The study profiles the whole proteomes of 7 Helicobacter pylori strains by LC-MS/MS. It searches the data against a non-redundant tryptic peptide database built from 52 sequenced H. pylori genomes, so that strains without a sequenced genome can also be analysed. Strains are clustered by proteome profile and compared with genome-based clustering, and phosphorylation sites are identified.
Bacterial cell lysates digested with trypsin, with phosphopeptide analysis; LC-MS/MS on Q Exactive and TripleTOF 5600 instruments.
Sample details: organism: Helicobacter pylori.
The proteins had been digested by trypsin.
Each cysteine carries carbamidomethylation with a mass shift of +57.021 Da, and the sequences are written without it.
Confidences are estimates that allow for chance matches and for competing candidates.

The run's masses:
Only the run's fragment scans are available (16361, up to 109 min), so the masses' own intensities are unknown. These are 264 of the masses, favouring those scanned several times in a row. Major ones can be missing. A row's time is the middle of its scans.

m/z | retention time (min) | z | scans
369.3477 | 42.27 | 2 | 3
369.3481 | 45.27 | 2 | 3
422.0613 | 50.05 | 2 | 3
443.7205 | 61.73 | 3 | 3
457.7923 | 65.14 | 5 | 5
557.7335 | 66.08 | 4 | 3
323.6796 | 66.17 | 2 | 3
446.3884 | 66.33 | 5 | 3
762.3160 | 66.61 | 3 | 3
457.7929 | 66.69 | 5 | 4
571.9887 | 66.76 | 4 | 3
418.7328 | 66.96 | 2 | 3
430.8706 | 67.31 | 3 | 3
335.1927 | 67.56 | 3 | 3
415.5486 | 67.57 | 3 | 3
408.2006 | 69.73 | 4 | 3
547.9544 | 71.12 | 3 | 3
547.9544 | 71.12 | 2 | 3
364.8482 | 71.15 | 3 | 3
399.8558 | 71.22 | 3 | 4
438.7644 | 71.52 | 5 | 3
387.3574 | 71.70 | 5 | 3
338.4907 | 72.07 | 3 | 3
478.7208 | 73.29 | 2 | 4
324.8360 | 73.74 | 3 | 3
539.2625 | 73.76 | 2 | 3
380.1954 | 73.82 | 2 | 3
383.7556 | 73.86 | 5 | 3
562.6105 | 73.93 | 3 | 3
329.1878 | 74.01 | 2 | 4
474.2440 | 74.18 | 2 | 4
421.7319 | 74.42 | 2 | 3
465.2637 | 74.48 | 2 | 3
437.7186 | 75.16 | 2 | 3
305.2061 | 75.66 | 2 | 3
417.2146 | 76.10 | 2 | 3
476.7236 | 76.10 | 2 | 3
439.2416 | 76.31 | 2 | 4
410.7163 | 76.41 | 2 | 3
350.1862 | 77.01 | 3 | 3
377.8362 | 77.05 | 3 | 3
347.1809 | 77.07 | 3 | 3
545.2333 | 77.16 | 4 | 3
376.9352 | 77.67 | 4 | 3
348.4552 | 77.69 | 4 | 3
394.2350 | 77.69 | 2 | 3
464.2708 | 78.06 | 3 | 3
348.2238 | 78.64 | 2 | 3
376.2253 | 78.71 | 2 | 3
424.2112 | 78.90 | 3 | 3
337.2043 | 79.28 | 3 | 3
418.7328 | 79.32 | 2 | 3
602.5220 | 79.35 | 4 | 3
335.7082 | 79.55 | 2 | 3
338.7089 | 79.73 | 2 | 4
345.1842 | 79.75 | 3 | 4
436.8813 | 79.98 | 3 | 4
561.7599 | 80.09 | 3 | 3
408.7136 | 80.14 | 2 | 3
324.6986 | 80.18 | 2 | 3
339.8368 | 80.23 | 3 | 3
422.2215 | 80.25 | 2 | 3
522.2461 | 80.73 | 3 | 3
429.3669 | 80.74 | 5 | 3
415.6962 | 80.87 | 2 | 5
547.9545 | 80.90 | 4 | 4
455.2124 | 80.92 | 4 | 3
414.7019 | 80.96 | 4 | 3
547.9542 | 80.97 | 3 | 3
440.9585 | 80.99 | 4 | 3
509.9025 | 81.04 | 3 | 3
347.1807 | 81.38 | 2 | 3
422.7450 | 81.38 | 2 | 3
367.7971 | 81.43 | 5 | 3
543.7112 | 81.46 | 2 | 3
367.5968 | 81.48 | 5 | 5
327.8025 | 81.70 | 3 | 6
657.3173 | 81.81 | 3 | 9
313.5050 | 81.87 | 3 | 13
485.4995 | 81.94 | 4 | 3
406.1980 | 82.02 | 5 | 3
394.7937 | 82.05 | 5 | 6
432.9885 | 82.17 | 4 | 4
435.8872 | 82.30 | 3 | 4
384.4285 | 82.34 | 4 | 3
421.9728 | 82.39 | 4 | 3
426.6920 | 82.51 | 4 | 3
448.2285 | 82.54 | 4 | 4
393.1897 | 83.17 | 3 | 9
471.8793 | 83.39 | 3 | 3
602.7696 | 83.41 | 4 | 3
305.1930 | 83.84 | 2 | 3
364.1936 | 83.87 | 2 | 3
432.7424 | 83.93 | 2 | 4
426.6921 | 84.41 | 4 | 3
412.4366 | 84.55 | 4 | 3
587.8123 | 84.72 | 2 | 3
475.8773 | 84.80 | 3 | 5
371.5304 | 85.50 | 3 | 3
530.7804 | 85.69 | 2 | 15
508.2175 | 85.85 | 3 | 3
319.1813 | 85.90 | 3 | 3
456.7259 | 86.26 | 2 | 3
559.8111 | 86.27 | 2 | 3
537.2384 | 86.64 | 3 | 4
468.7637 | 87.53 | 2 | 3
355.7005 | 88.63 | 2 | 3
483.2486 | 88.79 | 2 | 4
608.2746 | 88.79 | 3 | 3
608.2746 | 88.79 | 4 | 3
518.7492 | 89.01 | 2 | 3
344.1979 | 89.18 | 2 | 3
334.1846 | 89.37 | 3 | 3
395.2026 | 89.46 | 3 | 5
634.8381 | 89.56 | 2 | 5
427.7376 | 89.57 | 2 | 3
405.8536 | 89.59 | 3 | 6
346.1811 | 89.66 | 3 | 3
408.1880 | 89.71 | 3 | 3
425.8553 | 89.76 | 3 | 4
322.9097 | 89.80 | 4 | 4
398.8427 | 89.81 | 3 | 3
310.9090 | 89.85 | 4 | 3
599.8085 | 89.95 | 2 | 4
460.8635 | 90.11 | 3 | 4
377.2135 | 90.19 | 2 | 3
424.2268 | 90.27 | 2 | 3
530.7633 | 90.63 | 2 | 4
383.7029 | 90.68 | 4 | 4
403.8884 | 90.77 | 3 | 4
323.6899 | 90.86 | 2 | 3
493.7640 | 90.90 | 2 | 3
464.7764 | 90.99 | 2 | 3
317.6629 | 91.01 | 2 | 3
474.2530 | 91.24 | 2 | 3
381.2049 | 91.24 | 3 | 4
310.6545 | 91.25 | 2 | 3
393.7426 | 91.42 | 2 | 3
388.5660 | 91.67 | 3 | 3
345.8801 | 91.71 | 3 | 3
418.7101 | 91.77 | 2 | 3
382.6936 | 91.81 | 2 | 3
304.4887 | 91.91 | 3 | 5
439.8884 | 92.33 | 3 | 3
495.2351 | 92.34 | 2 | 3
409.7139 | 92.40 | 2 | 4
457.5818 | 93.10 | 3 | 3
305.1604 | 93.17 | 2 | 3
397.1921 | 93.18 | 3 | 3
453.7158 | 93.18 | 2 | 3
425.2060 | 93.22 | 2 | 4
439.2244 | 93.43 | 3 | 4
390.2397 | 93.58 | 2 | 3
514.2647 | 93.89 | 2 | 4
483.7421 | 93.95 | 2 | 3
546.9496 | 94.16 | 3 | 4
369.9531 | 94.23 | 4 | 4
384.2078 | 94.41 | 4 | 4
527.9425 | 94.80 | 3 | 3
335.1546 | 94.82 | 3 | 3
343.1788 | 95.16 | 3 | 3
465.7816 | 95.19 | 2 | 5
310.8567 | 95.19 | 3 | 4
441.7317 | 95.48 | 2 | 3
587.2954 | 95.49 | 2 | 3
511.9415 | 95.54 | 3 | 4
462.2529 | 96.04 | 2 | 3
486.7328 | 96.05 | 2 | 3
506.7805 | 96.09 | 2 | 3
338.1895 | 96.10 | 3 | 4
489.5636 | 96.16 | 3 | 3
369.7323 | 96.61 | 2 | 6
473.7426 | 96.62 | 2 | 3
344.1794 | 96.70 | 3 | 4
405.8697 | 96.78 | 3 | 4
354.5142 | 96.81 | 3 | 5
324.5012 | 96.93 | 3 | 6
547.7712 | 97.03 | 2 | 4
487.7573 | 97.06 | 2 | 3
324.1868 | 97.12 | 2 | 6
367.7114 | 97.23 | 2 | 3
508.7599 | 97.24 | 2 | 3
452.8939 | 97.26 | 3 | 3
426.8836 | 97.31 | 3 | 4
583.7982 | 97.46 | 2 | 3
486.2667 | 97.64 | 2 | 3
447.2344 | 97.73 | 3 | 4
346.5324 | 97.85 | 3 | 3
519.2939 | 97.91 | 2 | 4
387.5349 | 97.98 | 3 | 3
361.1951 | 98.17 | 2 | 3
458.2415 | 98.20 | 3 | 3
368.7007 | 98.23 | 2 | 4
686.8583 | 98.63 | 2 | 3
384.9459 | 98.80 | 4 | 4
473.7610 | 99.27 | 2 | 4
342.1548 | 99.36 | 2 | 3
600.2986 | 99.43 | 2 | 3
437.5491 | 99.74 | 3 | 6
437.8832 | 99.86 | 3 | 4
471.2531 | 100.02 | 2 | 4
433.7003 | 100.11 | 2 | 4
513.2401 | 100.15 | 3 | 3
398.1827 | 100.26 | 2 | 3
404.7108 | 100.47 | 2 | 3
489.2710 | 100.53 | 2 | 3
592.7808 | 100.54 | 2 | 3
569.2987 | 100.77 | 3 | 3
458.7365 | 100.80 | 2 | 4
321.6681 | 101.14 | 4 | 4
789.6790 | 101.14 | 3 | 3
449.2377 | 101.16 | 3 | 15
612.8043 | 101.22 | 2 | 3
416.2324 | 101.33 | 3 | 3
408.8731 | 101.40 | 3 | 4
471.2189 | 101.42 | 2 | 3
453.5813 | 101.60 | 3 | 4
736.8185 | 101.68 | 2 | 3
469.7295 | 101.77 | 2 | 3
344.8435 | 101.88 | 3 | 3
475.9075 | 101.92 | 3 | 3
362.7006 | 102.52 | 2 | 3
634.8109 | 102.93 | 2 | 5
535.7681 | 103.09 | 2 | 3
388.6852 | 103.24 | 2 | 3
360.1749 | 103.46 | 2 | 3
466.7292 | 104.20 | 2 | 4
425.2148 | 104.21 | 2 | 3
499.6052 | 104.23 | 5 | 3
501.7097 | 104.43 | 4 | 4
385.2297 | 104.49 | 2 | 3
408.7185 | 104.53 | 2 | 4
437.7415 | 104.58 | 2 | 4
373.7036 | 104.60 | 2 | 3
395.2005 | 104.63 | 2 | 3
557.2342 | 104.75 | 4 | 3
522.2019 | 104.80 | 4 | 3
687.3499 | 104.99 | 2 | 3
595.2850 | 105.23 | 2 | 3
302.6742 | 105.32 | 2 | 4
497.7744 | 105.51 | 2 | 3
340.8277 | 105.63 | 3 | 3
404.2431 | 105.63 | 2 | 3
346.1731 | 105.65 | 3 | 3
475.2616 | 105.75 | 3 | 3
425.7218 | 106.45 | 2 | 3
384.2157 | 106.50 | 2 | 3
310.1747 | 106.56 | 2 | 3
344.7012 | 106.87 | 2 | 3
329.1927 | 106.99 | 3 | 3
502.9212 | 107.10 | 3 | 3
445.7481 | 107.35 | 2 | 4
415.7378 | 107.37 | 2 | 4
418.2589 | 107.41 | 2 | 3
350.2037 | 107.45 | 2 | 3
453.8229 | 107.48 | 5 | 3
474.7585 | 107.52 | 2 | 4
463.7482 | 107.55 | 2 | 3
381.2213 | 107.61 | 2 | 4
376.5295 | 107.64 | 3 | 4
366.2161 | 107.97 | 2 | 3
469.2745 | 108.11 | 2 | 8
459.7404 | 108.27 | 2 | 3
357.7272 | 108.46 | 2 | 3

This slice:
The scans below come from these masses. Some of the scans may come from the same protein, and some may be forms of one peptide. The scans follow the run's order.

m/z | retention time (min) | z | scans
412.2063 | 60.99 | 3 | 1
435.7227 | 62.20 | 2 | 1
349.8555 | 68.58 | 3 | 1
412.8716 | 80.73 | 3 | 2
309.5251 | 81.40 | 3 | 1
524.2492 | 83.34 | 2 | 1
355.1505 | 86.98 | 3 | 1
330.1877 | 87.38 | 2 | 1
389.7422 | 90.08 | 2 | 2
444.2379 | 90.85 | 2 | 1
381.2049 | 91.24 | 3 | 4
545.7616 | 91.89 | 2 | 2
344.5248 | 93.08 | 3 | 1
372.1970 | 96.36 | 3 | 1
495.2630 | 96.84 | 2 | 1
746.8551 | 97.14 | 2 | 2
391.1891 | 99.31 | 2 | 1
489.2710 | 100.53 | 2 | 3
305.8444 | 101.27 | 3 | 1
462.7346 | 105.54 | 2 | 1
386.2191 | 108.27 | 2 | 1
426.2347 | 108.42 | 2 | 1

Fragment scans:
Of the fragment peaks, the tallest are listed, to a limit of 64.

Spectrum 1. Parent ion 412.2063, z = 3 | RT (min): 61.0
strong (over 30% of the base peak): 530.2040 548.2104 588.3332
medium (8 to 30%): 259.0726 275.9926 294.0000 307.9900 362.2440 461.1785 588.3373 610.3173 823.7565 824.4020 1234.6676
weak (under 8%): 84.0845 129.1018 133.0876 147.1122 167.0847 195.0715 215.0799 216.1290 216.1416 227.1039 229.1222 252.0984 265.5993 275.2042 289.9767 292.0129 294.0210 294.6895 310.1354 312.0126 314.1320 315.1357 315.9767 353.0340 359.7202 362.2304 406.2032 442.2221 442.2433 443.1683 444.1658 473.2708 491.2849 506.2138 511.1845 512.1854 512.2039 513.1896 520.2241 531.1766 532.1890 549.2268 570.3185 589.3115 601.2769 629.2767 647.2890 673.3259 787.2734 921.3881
Proposed peptides:
#1 QM(ox)GQSVPESKK | 99%
Identified fragments:
147.1122	y1
275.2042	y2
362.2440	y3
491.2849	y4
588.3332	y5
461.1785	b4
548.2104	b5
647.2890	b6
129.1018	y1-H2O
473.2708	y4-H2O
570.3185	y5-H2O
259.0726	b2-NH3
443.1683	b4-H2O
530.2040	b5-H2O
531.1766	b5-NH3
629.2767	b6-H2O
406.2032	p-H2O^3
227.1039	internal PE
314.1320	internal PES

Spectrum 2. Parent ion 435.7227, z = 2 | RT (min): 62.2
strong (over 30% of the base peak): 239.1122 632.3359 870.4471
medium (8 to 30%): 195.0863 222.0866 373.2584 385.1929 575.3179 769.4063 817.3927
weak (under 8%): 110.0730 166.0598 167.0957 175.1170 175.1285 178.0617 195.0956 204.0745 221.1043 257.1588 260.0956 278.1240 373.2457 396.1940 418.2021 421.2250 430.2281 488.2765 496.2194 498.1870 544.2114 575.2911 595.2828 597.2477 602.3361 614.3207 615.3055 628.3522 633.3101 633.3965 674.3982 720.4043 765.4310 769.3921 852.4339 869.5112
Proposed peptides:
#1 THGSDVVR | 99%
Identified fragments:
175.1170	y1
373.2584	y3
488.2765	y4
575.3179	y5
632.3359	y6
769.3921	y7
385.1929	y7^2
239.1122	b2
498.1870	b5
597.2477	b6
257.1588	y2-NH3
614.3207	y6-H2O
615.3055	y6-NH3
221.1043	b2-H2O
278.1240	b3-H2O
195.0863	internal HG
110.0730	imm H

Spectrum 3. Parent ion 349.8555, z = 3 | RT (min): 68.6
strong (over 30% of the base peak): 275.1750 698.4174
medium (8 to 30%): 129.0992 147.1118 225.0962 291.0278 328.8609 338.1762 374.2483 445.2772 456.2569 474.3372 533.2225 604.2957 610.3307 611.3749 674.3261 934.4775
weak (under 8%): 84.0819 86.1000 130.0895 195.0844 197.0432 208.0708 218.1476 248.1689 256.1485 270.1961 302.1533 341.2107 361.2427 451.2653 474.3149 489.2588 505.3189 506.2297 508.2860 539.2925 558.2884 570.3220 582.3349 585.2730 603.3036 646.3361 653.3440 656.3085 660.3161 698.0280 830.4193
Proposed peptides:
#1 IREGM(ox)AVGAK | 99%
Identified fragments:
147.1118	y1
218.1476	y2
275.1750	y3
445.2772	y5
934.4775	y9
270.1961	b2
456.2569	b4
603.3036	b5
302.1533	b5^2
674.3261	b6
830.4193	b8
539.2925	b5-CH4SO
585.2730	b5-H2O
610.3307	b6-CH4SO
656.3085	b6-H2O
646.3361	a6
84.0819	imm K-NH3

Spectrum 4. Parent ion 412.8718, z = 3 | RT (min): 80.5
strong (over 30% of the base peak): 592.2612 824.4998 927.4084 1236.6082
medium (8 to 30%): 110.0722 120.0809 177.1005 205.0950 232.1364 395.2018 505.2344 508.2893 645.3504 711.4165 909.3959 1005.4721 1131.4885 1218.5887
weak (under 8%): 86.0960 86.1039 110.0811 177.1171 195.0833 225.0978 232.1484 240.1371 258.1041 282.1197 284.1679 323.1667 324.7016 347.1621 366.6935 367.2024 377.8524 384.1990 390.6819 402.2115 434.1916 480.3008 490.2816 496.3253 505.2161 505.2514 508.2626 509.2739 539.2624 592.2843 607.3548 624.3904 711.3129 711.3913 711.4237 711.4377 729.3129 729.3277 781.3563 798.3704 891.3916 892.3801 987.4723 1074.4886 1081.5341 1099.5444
Proposed peptides:
#1 HGSLIHSASDGR | 99%
Identified fragments:
232.1364	y2
347.1621	y3
434.1916	y4
505.2344	y5
592.2612	y6
729.3277	y7
1099.5444	y11
282.1197	b3
395.2018	b4
508.2893	b5
645.3504	b6
366.6935	b7^2
402.2115	b8^2
1005.4721	b10
711.3129	y7-H2O
1081.5341	y11-H2O
490.2816	b5-H2O
987.4723	b10-H2O
1236.6082	p
86.0960	imm L/I
110.0722	imm H

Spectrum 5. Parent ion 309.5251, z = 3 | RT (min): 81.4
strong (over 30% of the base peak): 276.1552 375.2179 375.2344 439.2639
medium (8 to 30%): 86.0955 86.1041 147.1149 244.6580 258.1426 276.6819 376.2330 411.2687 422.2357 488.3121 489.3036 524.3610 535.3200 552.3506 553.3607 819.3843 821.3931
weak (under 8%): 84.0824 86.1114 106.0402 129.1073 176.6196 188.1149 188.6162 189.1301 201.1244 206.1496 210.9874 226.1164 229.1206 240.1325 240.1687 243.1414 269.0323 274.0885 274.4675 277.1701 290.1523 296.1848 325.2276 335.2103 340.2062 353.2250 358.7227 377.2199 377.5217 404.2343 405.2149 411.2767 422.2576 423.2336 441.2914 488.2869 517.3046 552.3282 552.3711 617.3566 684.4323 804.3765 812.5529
Proposed peptides:
#1 NKPVLVEK | 95%
Identified fragments:
147.1149	y1
276.1552	y2
375.2179	y3
188.1149	y3^2
488.3121	y4
244.6580	y4^2
684.4323	y6
243.1414	b2
439.2639	b4
552.3506	b5
276.6819	b5^2
258.1426	y2-H2O
226.1164	b2-NH3
422.2357	b4-NH3
535.3200	b5-NH3
411.2687	a4
201.1244	internal VE-CO
229.1206	internal VE
86.0955	imm L/I

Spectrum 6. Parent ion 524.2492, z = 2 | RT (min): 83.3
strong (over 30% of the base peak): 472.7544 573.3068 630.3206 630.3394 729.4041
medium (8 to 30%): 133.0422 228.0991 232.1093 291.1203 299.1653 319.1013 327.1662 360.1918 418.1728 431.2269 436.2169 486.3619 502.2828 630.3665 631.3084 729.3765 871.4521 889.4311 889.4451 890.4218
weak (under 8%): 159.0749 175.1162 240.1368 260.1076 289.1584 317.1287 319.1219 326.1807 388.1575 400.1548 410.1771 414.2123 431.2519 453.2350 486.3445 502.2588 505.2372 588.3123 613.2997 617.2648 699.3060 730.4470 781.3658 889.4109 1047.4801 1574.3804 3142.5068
Proposed peptides:
#1 SACVGAAAAGGR | 99%
Identified fragments:
175.1162	y1
289.1584	y3
360.1918	y4
431.2269	y5
502.2828	y6
573.3068	y7
630.3394	y8
729.4041	y9
889.4311	y10
159.0749	b2
319.1013	b3
418.1728	b4
617.2648	b7
414.2123	y5-NH3
613.2997	y8-NH3
400.1548	b4-H2O
133.0422	imm C(cam)

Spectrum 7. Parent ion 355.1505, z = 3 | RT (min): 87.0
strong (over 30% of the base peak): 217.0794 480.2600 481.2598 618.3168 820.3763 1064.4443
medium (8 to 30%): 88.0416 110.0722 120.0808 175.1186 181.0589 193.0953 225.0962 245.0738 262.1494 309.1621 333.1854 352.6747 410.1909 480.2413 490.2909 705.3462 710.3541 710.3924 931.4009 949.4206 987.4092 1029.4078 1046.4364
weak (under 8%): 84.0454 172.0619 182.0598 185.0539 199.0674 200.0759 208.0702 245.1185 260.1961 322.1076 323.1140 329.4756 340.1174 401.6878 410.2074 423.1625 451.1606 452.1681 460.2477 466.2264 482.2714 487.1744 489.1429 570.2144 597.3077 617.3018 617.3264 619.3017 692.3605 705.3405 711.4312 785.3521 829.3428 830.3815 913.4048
Proposed peptides:
#1 DEDSHFASR | 99%
Identified fragments:
175.1186	y1
262.1494	y2
333.1854	y3
480.2600	y4
617.3264	y5
309.1621	y5^2
352.6747	y6^2
410.1909	y7^2
245.0738	b2
931.4009	y8-NH3
217.0794	a2
84.0454	imm E-H2O
110.0722	imm H
120.0808	imm F

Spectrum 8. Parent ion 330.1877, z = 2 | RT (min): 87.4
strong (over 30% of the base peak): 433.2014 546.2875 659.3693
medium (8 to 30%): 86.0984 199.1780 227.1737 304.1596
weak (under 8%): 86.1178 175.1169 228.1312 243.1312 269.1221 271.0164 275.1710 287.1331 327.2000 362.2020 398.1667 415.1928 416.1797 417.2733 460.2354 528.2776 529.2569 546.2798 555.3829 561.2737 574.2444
Proposed peptides:
#1 IGGAVDK | 65%
#2 anything else | 35%
Identified fragments:
546.2875	y6
228.1312	b3
528.2776	y6-H2O
529.2569	y6-NH3
659.3693	p
86.0984	imm L/I

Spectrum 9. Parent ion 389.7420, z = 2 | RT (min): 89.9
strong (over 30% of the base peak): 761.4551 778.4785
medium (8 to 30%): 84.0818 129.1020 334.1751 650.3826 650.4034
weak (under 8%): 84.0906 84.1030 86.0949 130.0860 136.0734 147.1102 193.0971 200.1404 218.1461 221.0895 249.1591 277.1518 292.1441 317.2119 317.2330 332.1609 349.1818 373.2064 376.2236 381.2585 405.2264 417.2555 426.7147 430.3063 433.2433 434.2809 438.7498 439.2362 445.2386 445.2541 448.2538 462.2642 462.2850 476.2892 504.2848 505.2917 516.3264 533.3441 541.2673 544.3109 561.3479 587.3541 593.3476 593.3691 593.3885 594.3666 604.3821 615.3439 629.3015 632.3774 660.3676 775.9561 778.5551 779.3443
Proposed peptides:
#1 KGYLVAK | 99%
Identified fragments:
147.1102	y1
218.1461	y2
317.2119	y3
430.3063	y4
593.3691	y5
650.3826	y6
349.1818	b3
462.2642	b4
561.3479	b5
632.3774	b6
129.1020	y1-H2O
130.0860	y1-NH3
332.1609	b3-NH3
445.2386	b4-NH3
544.3109	b5-NH3
615.3439	b6-NH3
533.3441	a5
604.3821	a6
778.4785	p
334.1751	internal GYL
376.2236	internal YLV
433.2433	internal GYLV
86.0949	imm L/I
136.0734	imm Y

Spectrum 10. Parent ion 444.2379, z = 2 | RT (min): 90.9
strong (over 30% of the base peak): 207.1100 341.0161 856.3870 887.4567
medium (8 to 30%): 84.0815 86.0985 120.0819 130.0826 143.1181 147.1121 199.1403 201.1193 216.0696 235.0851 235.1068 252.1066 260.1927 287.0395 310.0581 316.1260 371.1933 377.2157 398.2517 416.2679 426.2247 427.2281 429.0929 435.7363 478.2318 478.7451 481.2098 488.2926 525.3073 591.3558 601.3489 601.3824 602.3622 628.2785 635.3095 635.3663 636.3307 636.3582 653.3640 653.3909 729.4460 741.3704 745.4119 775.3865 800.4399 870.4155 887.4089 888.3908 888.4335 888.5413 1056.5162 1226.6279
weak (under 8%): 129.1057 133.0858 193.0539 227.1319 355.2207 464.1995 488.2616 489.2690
Proposed peptides:
#1 SFQQHLK | 90%
Identified fragments:
147.1121	y1
260.1927	y2
525.3073	y4
653.3640	y5
800.4399	y6
235.1068	b2
628.2785	b5
741.3704	b6
371.1933	b6^2
636.3582	y5-NH3
207.1100	a2
84.0815	imm K-NH3
86.0985	imm L/I
120.0819	imm F

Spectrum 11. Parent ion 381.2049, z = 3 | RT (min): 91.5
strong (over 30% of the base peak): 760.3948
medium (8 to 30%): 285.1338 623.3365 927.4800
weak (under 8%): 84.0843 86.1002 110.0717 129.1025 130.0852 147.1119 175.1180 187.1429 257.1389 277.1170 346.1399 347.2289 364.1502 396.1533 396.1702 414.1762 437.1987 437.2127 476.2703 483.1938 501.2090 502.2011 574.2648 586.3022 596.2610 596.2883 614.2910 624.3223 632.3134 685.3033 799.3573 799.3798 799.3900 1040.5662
Proposed peptides:
#1 TLKPQHFDR | 90%
Identified fragments:
175.1180	y1
437.2127	y3
574.2648	y4
799.3798	y6
927.4800	y7
1040.5662	y8
685.3033	y5-NH3
187.1429	a2
110.0717	imm H

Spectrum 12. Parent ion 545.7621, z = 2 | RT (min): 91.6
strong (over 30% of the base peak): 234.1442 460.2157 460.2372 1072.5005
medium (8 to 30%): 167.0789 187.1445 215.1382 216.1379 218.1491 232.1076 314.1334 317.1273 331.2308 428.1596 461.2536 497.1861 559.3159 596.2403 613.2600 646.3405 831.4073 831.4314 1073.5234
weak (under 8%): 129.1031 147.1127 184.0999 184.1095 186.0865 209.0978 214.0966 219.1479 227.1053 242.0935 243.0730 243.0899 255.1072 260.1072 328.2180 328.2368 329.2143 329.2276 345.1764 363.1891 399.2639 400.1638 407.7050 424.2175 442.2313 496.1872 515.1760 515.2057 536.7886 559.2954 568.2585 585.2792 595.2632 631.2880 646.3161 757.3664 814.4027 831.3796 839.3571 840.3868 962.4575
Proposed peptides:
#1 QMGQSVPESK | 99%
Identified fragments:
147.1127	y1
234.1442	y2
363.1891	y3
460.2372	y4
559.3159	y5
646.3405	y6
831.4314	y8
962.4575	y9
260.1072	b2
317.1273	b3
631.2880	b6
129.1031	y1-H2O
216.1379	y2-H2O
345.1764	y3-H2O
442.2313	y4-H2O
757.3664	y7-NH3
814.4027	y8-NH3
407.7050	y8-NH3^2
242.0935	b2-H2O
428.1596	b4-NH3
839.3571	b8-H2O
232.1076	a2
186.0865	internal GQ
314.1334	internal PES

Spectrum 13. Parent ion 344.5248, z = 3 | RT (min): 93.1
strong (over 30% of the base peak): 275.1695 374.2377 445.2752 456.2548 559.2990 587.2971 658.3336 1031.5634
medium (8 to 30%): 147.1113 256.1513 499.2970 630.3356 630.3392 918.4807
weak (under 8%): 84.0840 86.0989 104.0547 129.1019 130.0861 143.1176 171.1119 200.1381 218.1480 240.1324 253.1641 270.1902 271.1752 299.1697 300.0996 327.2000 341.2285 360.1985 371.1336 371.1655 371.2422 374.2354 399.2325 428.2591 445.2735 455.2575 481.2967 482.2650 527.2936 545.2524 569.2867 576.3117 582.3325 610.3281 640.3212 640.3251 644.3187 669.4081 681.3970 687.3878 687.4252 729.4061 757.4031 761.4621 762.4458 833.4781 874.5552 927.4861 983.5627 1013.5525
Against scan 3, the neutral mass is about 15.99 Da lighter. Recurring here: scan 3's b2, b4, y1, y2, y3 and y5. Shifted by that mass: that scan's b5 to 587.2971, b6 to 658.3336, y9 to 918.4807.
Proposed peptides:
#1 IREGMAVGAK | 99%
Identified fragments:
147.1113	y1
218.1480	y2
275.1695	y3
374.2377	y4
445.2752	y5
576.3117	y6
918.4807	y9
270.1902	b2
399.2325	b3
456.2548	b4
587.2971	b5
658.3336	b6
757.4031	b7
129.1019	y1-H2O
130.0861	y1-NH3
200.1381	y2-H2O
559.2990	y6-NH3
253.1641	b2-NH3
569.2867	b5-H2O
640.3251	b6-H2O
371.2422	a3
428.2591	a4
630.3356	a6
729.4061	a7
1031.5634	p
143.1176	internal AV-CO
171.1119	internal AV
299.1697	internal AVGA
86.0989	imm L/I
104.0547	imm M

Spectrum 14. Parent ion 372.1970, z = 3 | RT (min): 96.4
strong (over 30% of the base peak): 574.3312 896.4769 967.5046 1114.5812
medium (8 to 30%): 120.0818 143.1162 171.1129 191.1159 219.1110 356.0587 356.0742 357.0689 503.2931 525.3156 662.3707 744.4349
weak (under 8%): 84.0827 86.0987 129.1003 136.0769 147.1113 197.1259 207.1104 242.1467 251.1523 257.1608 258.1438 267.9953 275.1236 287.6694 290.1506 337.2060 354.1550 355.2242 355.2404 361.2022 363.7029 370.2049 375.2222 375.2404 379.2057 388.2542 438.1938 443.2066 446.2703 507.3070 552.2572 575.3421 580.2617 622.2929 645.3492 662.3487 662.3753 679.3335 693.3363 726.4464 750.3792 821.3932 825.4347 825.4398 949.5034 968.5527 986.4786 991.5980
Proposed peptides:
#1 FAAYHHLQK | 99%
Identified fragments:
147.1113	y1
388.2542	y3
525.3156	y4
662.3753	y5
825.4347	y6
896.4769	y7
967.5046	y8
219.1110	b2
290.1506	b3
129.1003	y1-H2O
257.1608	y2-H2O
258.1438	y2-NH3
645.3492	y5-NH3
191.1159	a2
1114.5812	p
379.2057	internal HLQ
86.0987	imm L/I
120.0818	imm F
136.0769	imm Y

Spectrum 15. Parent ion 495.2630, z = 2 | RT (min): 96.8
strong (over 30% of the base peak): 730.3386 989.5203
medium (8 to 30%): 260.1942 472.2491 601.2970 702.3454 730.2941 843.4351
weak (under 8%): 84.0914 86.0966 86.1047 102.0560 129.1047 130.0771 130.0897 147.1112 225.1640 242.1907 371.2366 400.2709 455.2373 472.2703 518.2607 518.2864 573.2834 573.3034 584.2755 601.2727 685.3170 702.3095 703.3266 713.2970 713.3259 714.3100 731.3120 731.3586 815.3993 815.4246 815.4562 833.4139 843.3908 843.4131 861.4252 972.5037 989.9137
Proposed peptides:
#1 RLSDEEIK | 98%
Identified fragments:
147.1112	y1
260.1942	y2
518.2864	y4
833.4139	y7
472.2491	b4
601.2970	b5
730.3386	b6
843.4131	b7
703.3266	y6-NH3
815.4246	y7-H2O
584.2755	b5-NH3
713.2970	b6-NH3
989.5203	p
86.0966	imm L/I

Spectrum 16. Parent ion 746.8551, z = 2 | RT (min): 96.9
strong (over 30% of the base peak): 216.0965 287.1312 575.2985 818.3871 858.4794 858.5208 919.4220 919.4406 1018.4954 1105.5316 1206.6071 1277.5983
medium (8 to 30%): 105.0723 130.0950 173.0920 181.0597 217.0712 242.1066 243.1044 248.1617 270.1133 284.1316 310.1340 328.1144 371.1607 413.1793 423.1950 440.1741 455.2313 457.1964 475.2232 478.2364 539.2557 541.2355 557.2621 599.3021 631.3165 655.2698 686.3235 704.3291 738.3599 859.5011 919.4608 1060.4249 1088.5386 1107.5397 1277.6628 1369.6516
Proposed peptides:
#1 SQATSVTNEPTETK | 99%
Identified fragments:
248.1617	y2
575.2985	y5
704.3291	y6
818.3871	y7
919.4406	y8
1018.4954	y9
1105.5316	y10
1206.6071	y11
1277.5983	y12
216.0965	b2
287.1312	b3
475.2232	b5
686.3235	y6-H2O
270.1133	b3-NH3
371.1607	b4-NH3
457.1964	b5-H2O
557.2621	b6-NH3
738.3599	p-NH3^2
173.0920	internal AT

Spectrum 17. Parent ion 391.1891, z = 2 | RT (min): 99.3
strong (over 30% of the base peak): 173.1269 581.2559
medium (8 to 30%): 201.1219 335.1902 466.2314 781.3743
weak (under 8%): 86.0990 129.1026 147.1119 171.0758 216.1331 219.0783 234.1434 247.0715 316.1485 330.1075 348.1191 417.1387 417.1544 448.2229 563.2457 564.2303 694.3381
Proposed peptides:
#1 SLDMTSK | 99%
Identified fragments:
147.1119	y1
234.1434	y2
335.1902	y3
466.2314	y4
581.2559	y5
694.3381	y6
201.1219	b2
316.1485	b3
129.1026	y1-H2O
216.1331	y2-H2O
448.2229	y4-H2O
563.2457	y5-H2O
564.2303	y5-NH3
173.1269	a2
781.3743	p
219.0783	internal DM-CO
247.0715	internal DM
330.1075	internal DMT-H2O
348.1191	internal DMT

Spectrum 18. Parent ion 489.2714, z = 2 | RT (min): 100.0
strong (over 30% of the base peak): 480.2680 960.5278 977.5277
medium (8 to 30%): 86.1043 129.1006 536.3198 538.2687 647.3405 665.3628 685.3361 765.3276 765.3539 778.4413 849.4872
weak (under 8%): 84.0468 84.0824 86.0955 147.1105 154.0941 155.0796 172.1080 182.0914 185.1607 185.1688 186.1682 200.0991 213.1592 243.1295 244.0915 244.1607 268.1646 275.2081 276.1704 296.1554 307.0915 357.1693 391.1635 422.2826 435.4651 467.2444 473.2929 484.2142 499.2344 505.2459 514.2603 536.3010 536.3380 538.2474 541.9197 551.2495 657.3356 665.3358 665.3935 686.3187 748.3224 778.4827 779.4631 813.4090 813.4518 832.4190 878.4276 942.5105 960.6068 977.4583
Proposed peptides:
#1 QAIENFKK | 99%
Identified fragments:
147.1105	y1
275.2081	y2
422.2826	y3
536.3198	y4
665.3628	y5
778.4413	y6
849.4872	y7
200.0991	b2
647.3405	y5-H2O
182.0914	b2-H2O
296.1554	b3-NH3
538.2687	b5-H2O
685.3361	b6-H2O
686.3187	b6-NH3
172.1080	a2
480.2680	p-H2O^2
391.1635	internal ENF
84.0824	imm K-NH3
86.0955	imm L/I

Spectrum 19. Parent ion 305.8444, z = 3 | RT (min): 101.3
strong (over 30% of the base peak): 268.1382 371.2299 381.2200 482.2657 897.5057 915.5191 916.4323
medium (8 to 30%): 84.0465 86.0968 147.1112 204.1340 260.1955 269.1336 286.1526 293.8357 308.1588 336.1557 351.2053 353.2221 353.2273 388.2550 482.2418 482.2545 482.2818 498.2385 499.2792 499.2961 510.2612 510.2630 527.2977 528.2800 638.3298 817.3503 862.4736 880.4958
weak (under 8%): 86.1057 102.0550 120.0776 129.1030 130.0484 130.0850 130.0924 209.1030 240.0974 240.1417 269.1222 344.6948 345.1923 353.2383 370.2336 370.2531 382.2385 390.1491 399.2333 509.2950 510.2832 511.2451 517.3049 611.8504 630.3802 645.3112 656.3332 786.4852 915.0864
Proposed peptides:
#1 ERLEQLK | 75%
#2 ERIEQLK | 25%
Identified fragments (top candidate):
147.1112	y1
260.1955	y2
388.2550	y3
517.3049	y4
630.3802	y5
786.4852	y6
286.1526	b2
399.2333	b3
528.2800	b4
656.3332	b5
129.1030	y1-H2O
130.0850	y1-NH3
371.2299	y3-NH3
499.2792	y4-H2O
268.1382	b2-H2O
269.1222	b2-NH3
381.2200	b3-H2O
510.2630	b4-H2O
511.2451	b4-NH3
638.3298	b5-H2O
102.0550	a1
915.5191	p
86.0968	imm L/I

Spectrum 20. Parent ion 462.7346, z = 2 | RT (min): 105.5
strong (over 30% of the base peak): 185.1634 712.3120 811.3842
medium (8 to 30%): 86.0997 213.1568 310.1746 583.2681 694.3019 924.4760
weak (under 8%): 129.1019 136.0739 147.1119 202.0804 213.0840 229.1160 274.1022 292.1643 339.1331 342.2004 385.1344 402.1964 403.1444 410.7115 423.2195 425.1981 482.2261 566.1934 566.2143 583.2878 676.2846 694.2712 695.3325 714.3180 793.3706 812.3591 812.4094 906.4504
Proposed peptides:
#1 IVETGDYK | 99%
Identified fragments:
147.1119	y1
310.1746	y2
425.1981	y3
482.2261	y4
583.2681	y5
712.3120	y6
811.3842	y7
213.1568	b2
342.2004	b3
129.1019	y1-H2O
292.1643	y2-H2O
694.3019	y6-H2O
793.3706	y7-H2O
185.1634	a2
229.1160	internal VE
274.1022	internal TGD
403.1444	internal ETGD
136.0739	imm Y

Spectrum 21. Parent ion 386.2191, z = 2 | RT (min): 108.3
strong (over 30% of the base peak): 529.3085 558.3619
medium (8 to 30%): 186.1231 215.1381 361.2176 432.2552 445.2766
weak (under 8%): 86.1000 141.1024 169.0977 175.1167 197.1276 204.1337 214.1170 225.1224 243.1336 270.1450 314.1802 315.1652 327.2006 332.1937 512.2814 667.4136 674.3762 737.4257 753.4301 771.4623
Proposed peptides:
#1 EIPASVR | 98%
Identified fragments:
175.1167	y1
361.2176	y3
432.2552	y4
529.3085	y5
243.1336	b2
512.2814	y5-NH3
225.1224	b2-H2O
215.1381	a2
141.1024	internal PA-CO
169.0977	internal PA

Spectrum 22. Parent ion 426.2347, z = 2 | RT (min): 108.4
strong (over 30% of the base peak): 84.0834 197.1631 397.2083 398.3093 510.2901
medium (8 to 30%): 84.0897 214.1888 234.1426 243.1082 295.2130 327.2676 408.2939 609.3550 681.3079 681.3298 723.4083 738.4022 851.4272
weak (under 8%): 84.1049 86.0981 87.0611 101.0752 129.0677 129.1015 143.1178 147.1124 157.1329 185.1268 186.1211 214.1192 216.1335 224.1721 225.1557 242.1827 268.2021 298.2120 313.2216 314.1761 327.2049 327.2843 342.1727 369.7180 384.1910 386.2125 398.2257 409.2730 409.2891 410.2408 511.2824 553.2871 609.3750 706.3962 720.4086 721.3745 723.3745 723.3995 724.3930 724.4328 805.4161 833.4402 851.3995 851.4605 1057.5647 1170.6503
Proposed peptides:
#1 GANVIYSK | 90%
Identified fragments:
147.1124	y1
234.1426	y2
397.2083	y3
510.2901	y4
609.3550	y5
723.3995	y6
129.0677	b2
243.1082	b3
342.1727	b4
129.1015	y1-H2O
216.1335	y2-H2O
851.4605	p
86.0981	imm L/I

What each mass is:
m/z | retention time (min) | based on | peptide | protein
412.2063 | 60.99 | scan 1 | QM(ox)GQSVPESKK | htpG
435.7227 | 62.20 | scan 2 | THGSDVVR | ileS
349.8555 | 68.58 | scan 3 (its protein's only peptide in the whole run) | IREGM(ox)AVGAK | rplE (rests on one peptide)
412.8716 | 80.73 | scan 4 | HGSLIHSASDGR | Metalloendopeptidase like protein (A0A377IRH3)
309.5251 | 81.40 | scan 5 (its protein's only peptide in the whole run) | NKPVLVEK | SPOR domain-containing protein (A0AAC8N004) (rests on one peptide)
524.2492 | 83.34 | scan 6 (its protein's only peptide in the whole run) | SACVGAAAAGGR | 2-ketoisovalerate ferredoxin oxidoreductase (A0A496H9H5) (rests on one peptide)
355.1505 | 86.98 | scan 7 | DEDSHFASR | htpG
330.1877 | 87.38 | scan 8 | IGGAVDK (uncertain) | Efflux transporter periplasmic adaptor subunit (A0A2T6SKH9), if the peptide is right
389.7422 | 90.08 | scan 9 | KGYLVAK | ileS
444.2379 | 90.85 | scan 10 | SFQQHLK | Catalase-related peroxidase (A0AB73QML1)
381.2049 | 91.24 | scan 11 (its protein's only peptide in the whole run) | TLKPQHFDR | tpiA (rests on one peptide)
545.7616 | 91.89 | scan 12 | QMGQSVPESK | htpG
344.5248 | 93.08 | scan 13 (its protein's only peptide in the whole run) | IREGMAVGAK | rplE (rests on one peptide)
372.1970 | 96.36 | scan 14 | FAAYHHLQK | bamA
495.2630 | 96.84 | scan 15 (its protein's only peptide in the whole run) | RLSDEEIK | DUF2147 domain-containing protein (A0A2A6WLZ8) (rests on one peptide)
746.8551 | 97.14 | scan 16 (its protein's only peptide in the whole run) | SQATSVTNEPTETK | cag1 (rests on one peptide)
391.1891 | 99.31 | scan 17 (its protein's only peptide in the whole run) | SLDMTSK | hopE (rests on one peptide)
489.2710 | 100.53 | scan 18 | QAIENFKK | hcpC
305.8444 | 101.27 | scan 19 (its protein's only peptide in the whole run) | ERLEQLK (I or L uncertain) | Flagellar motor switch protein FliN (A0AAX0RJ65) (rests on one peptide)
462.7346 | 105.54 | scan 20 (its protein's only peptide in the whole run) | IVETGDYK | Chlorohydrolase (A0AB73SEJ7) (rests on one peptide)
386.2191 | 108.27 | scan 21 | EIPASVR | Catalase-related peroxidase (A0AB73QML1)
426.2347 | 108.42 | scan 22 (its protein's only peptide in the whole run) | GANVIYSK | DUF814 domain-containing protein (A0AAC8N2F3) (rests on one peptide)

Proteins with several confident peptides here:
- Scans 1, 7 and 12: 3 peptides of Chaperone protein HtpG (htpG, P56116). These scans cover residues 179-187 and 551-561 of its 621 residues.
- Scans 2 and 9: 2 peptides of Isoleucine--tRNA ligase (ileS, P56456). These scans cover residues 261-267 and 627-634 of its 920 residues.
- Scans 10 and 21: 2 peptides of Catalase-related peroxidase (BB451_07880, A0AB73QML1). These scans cover residues 74-80 and 223-229 of its 314 residues.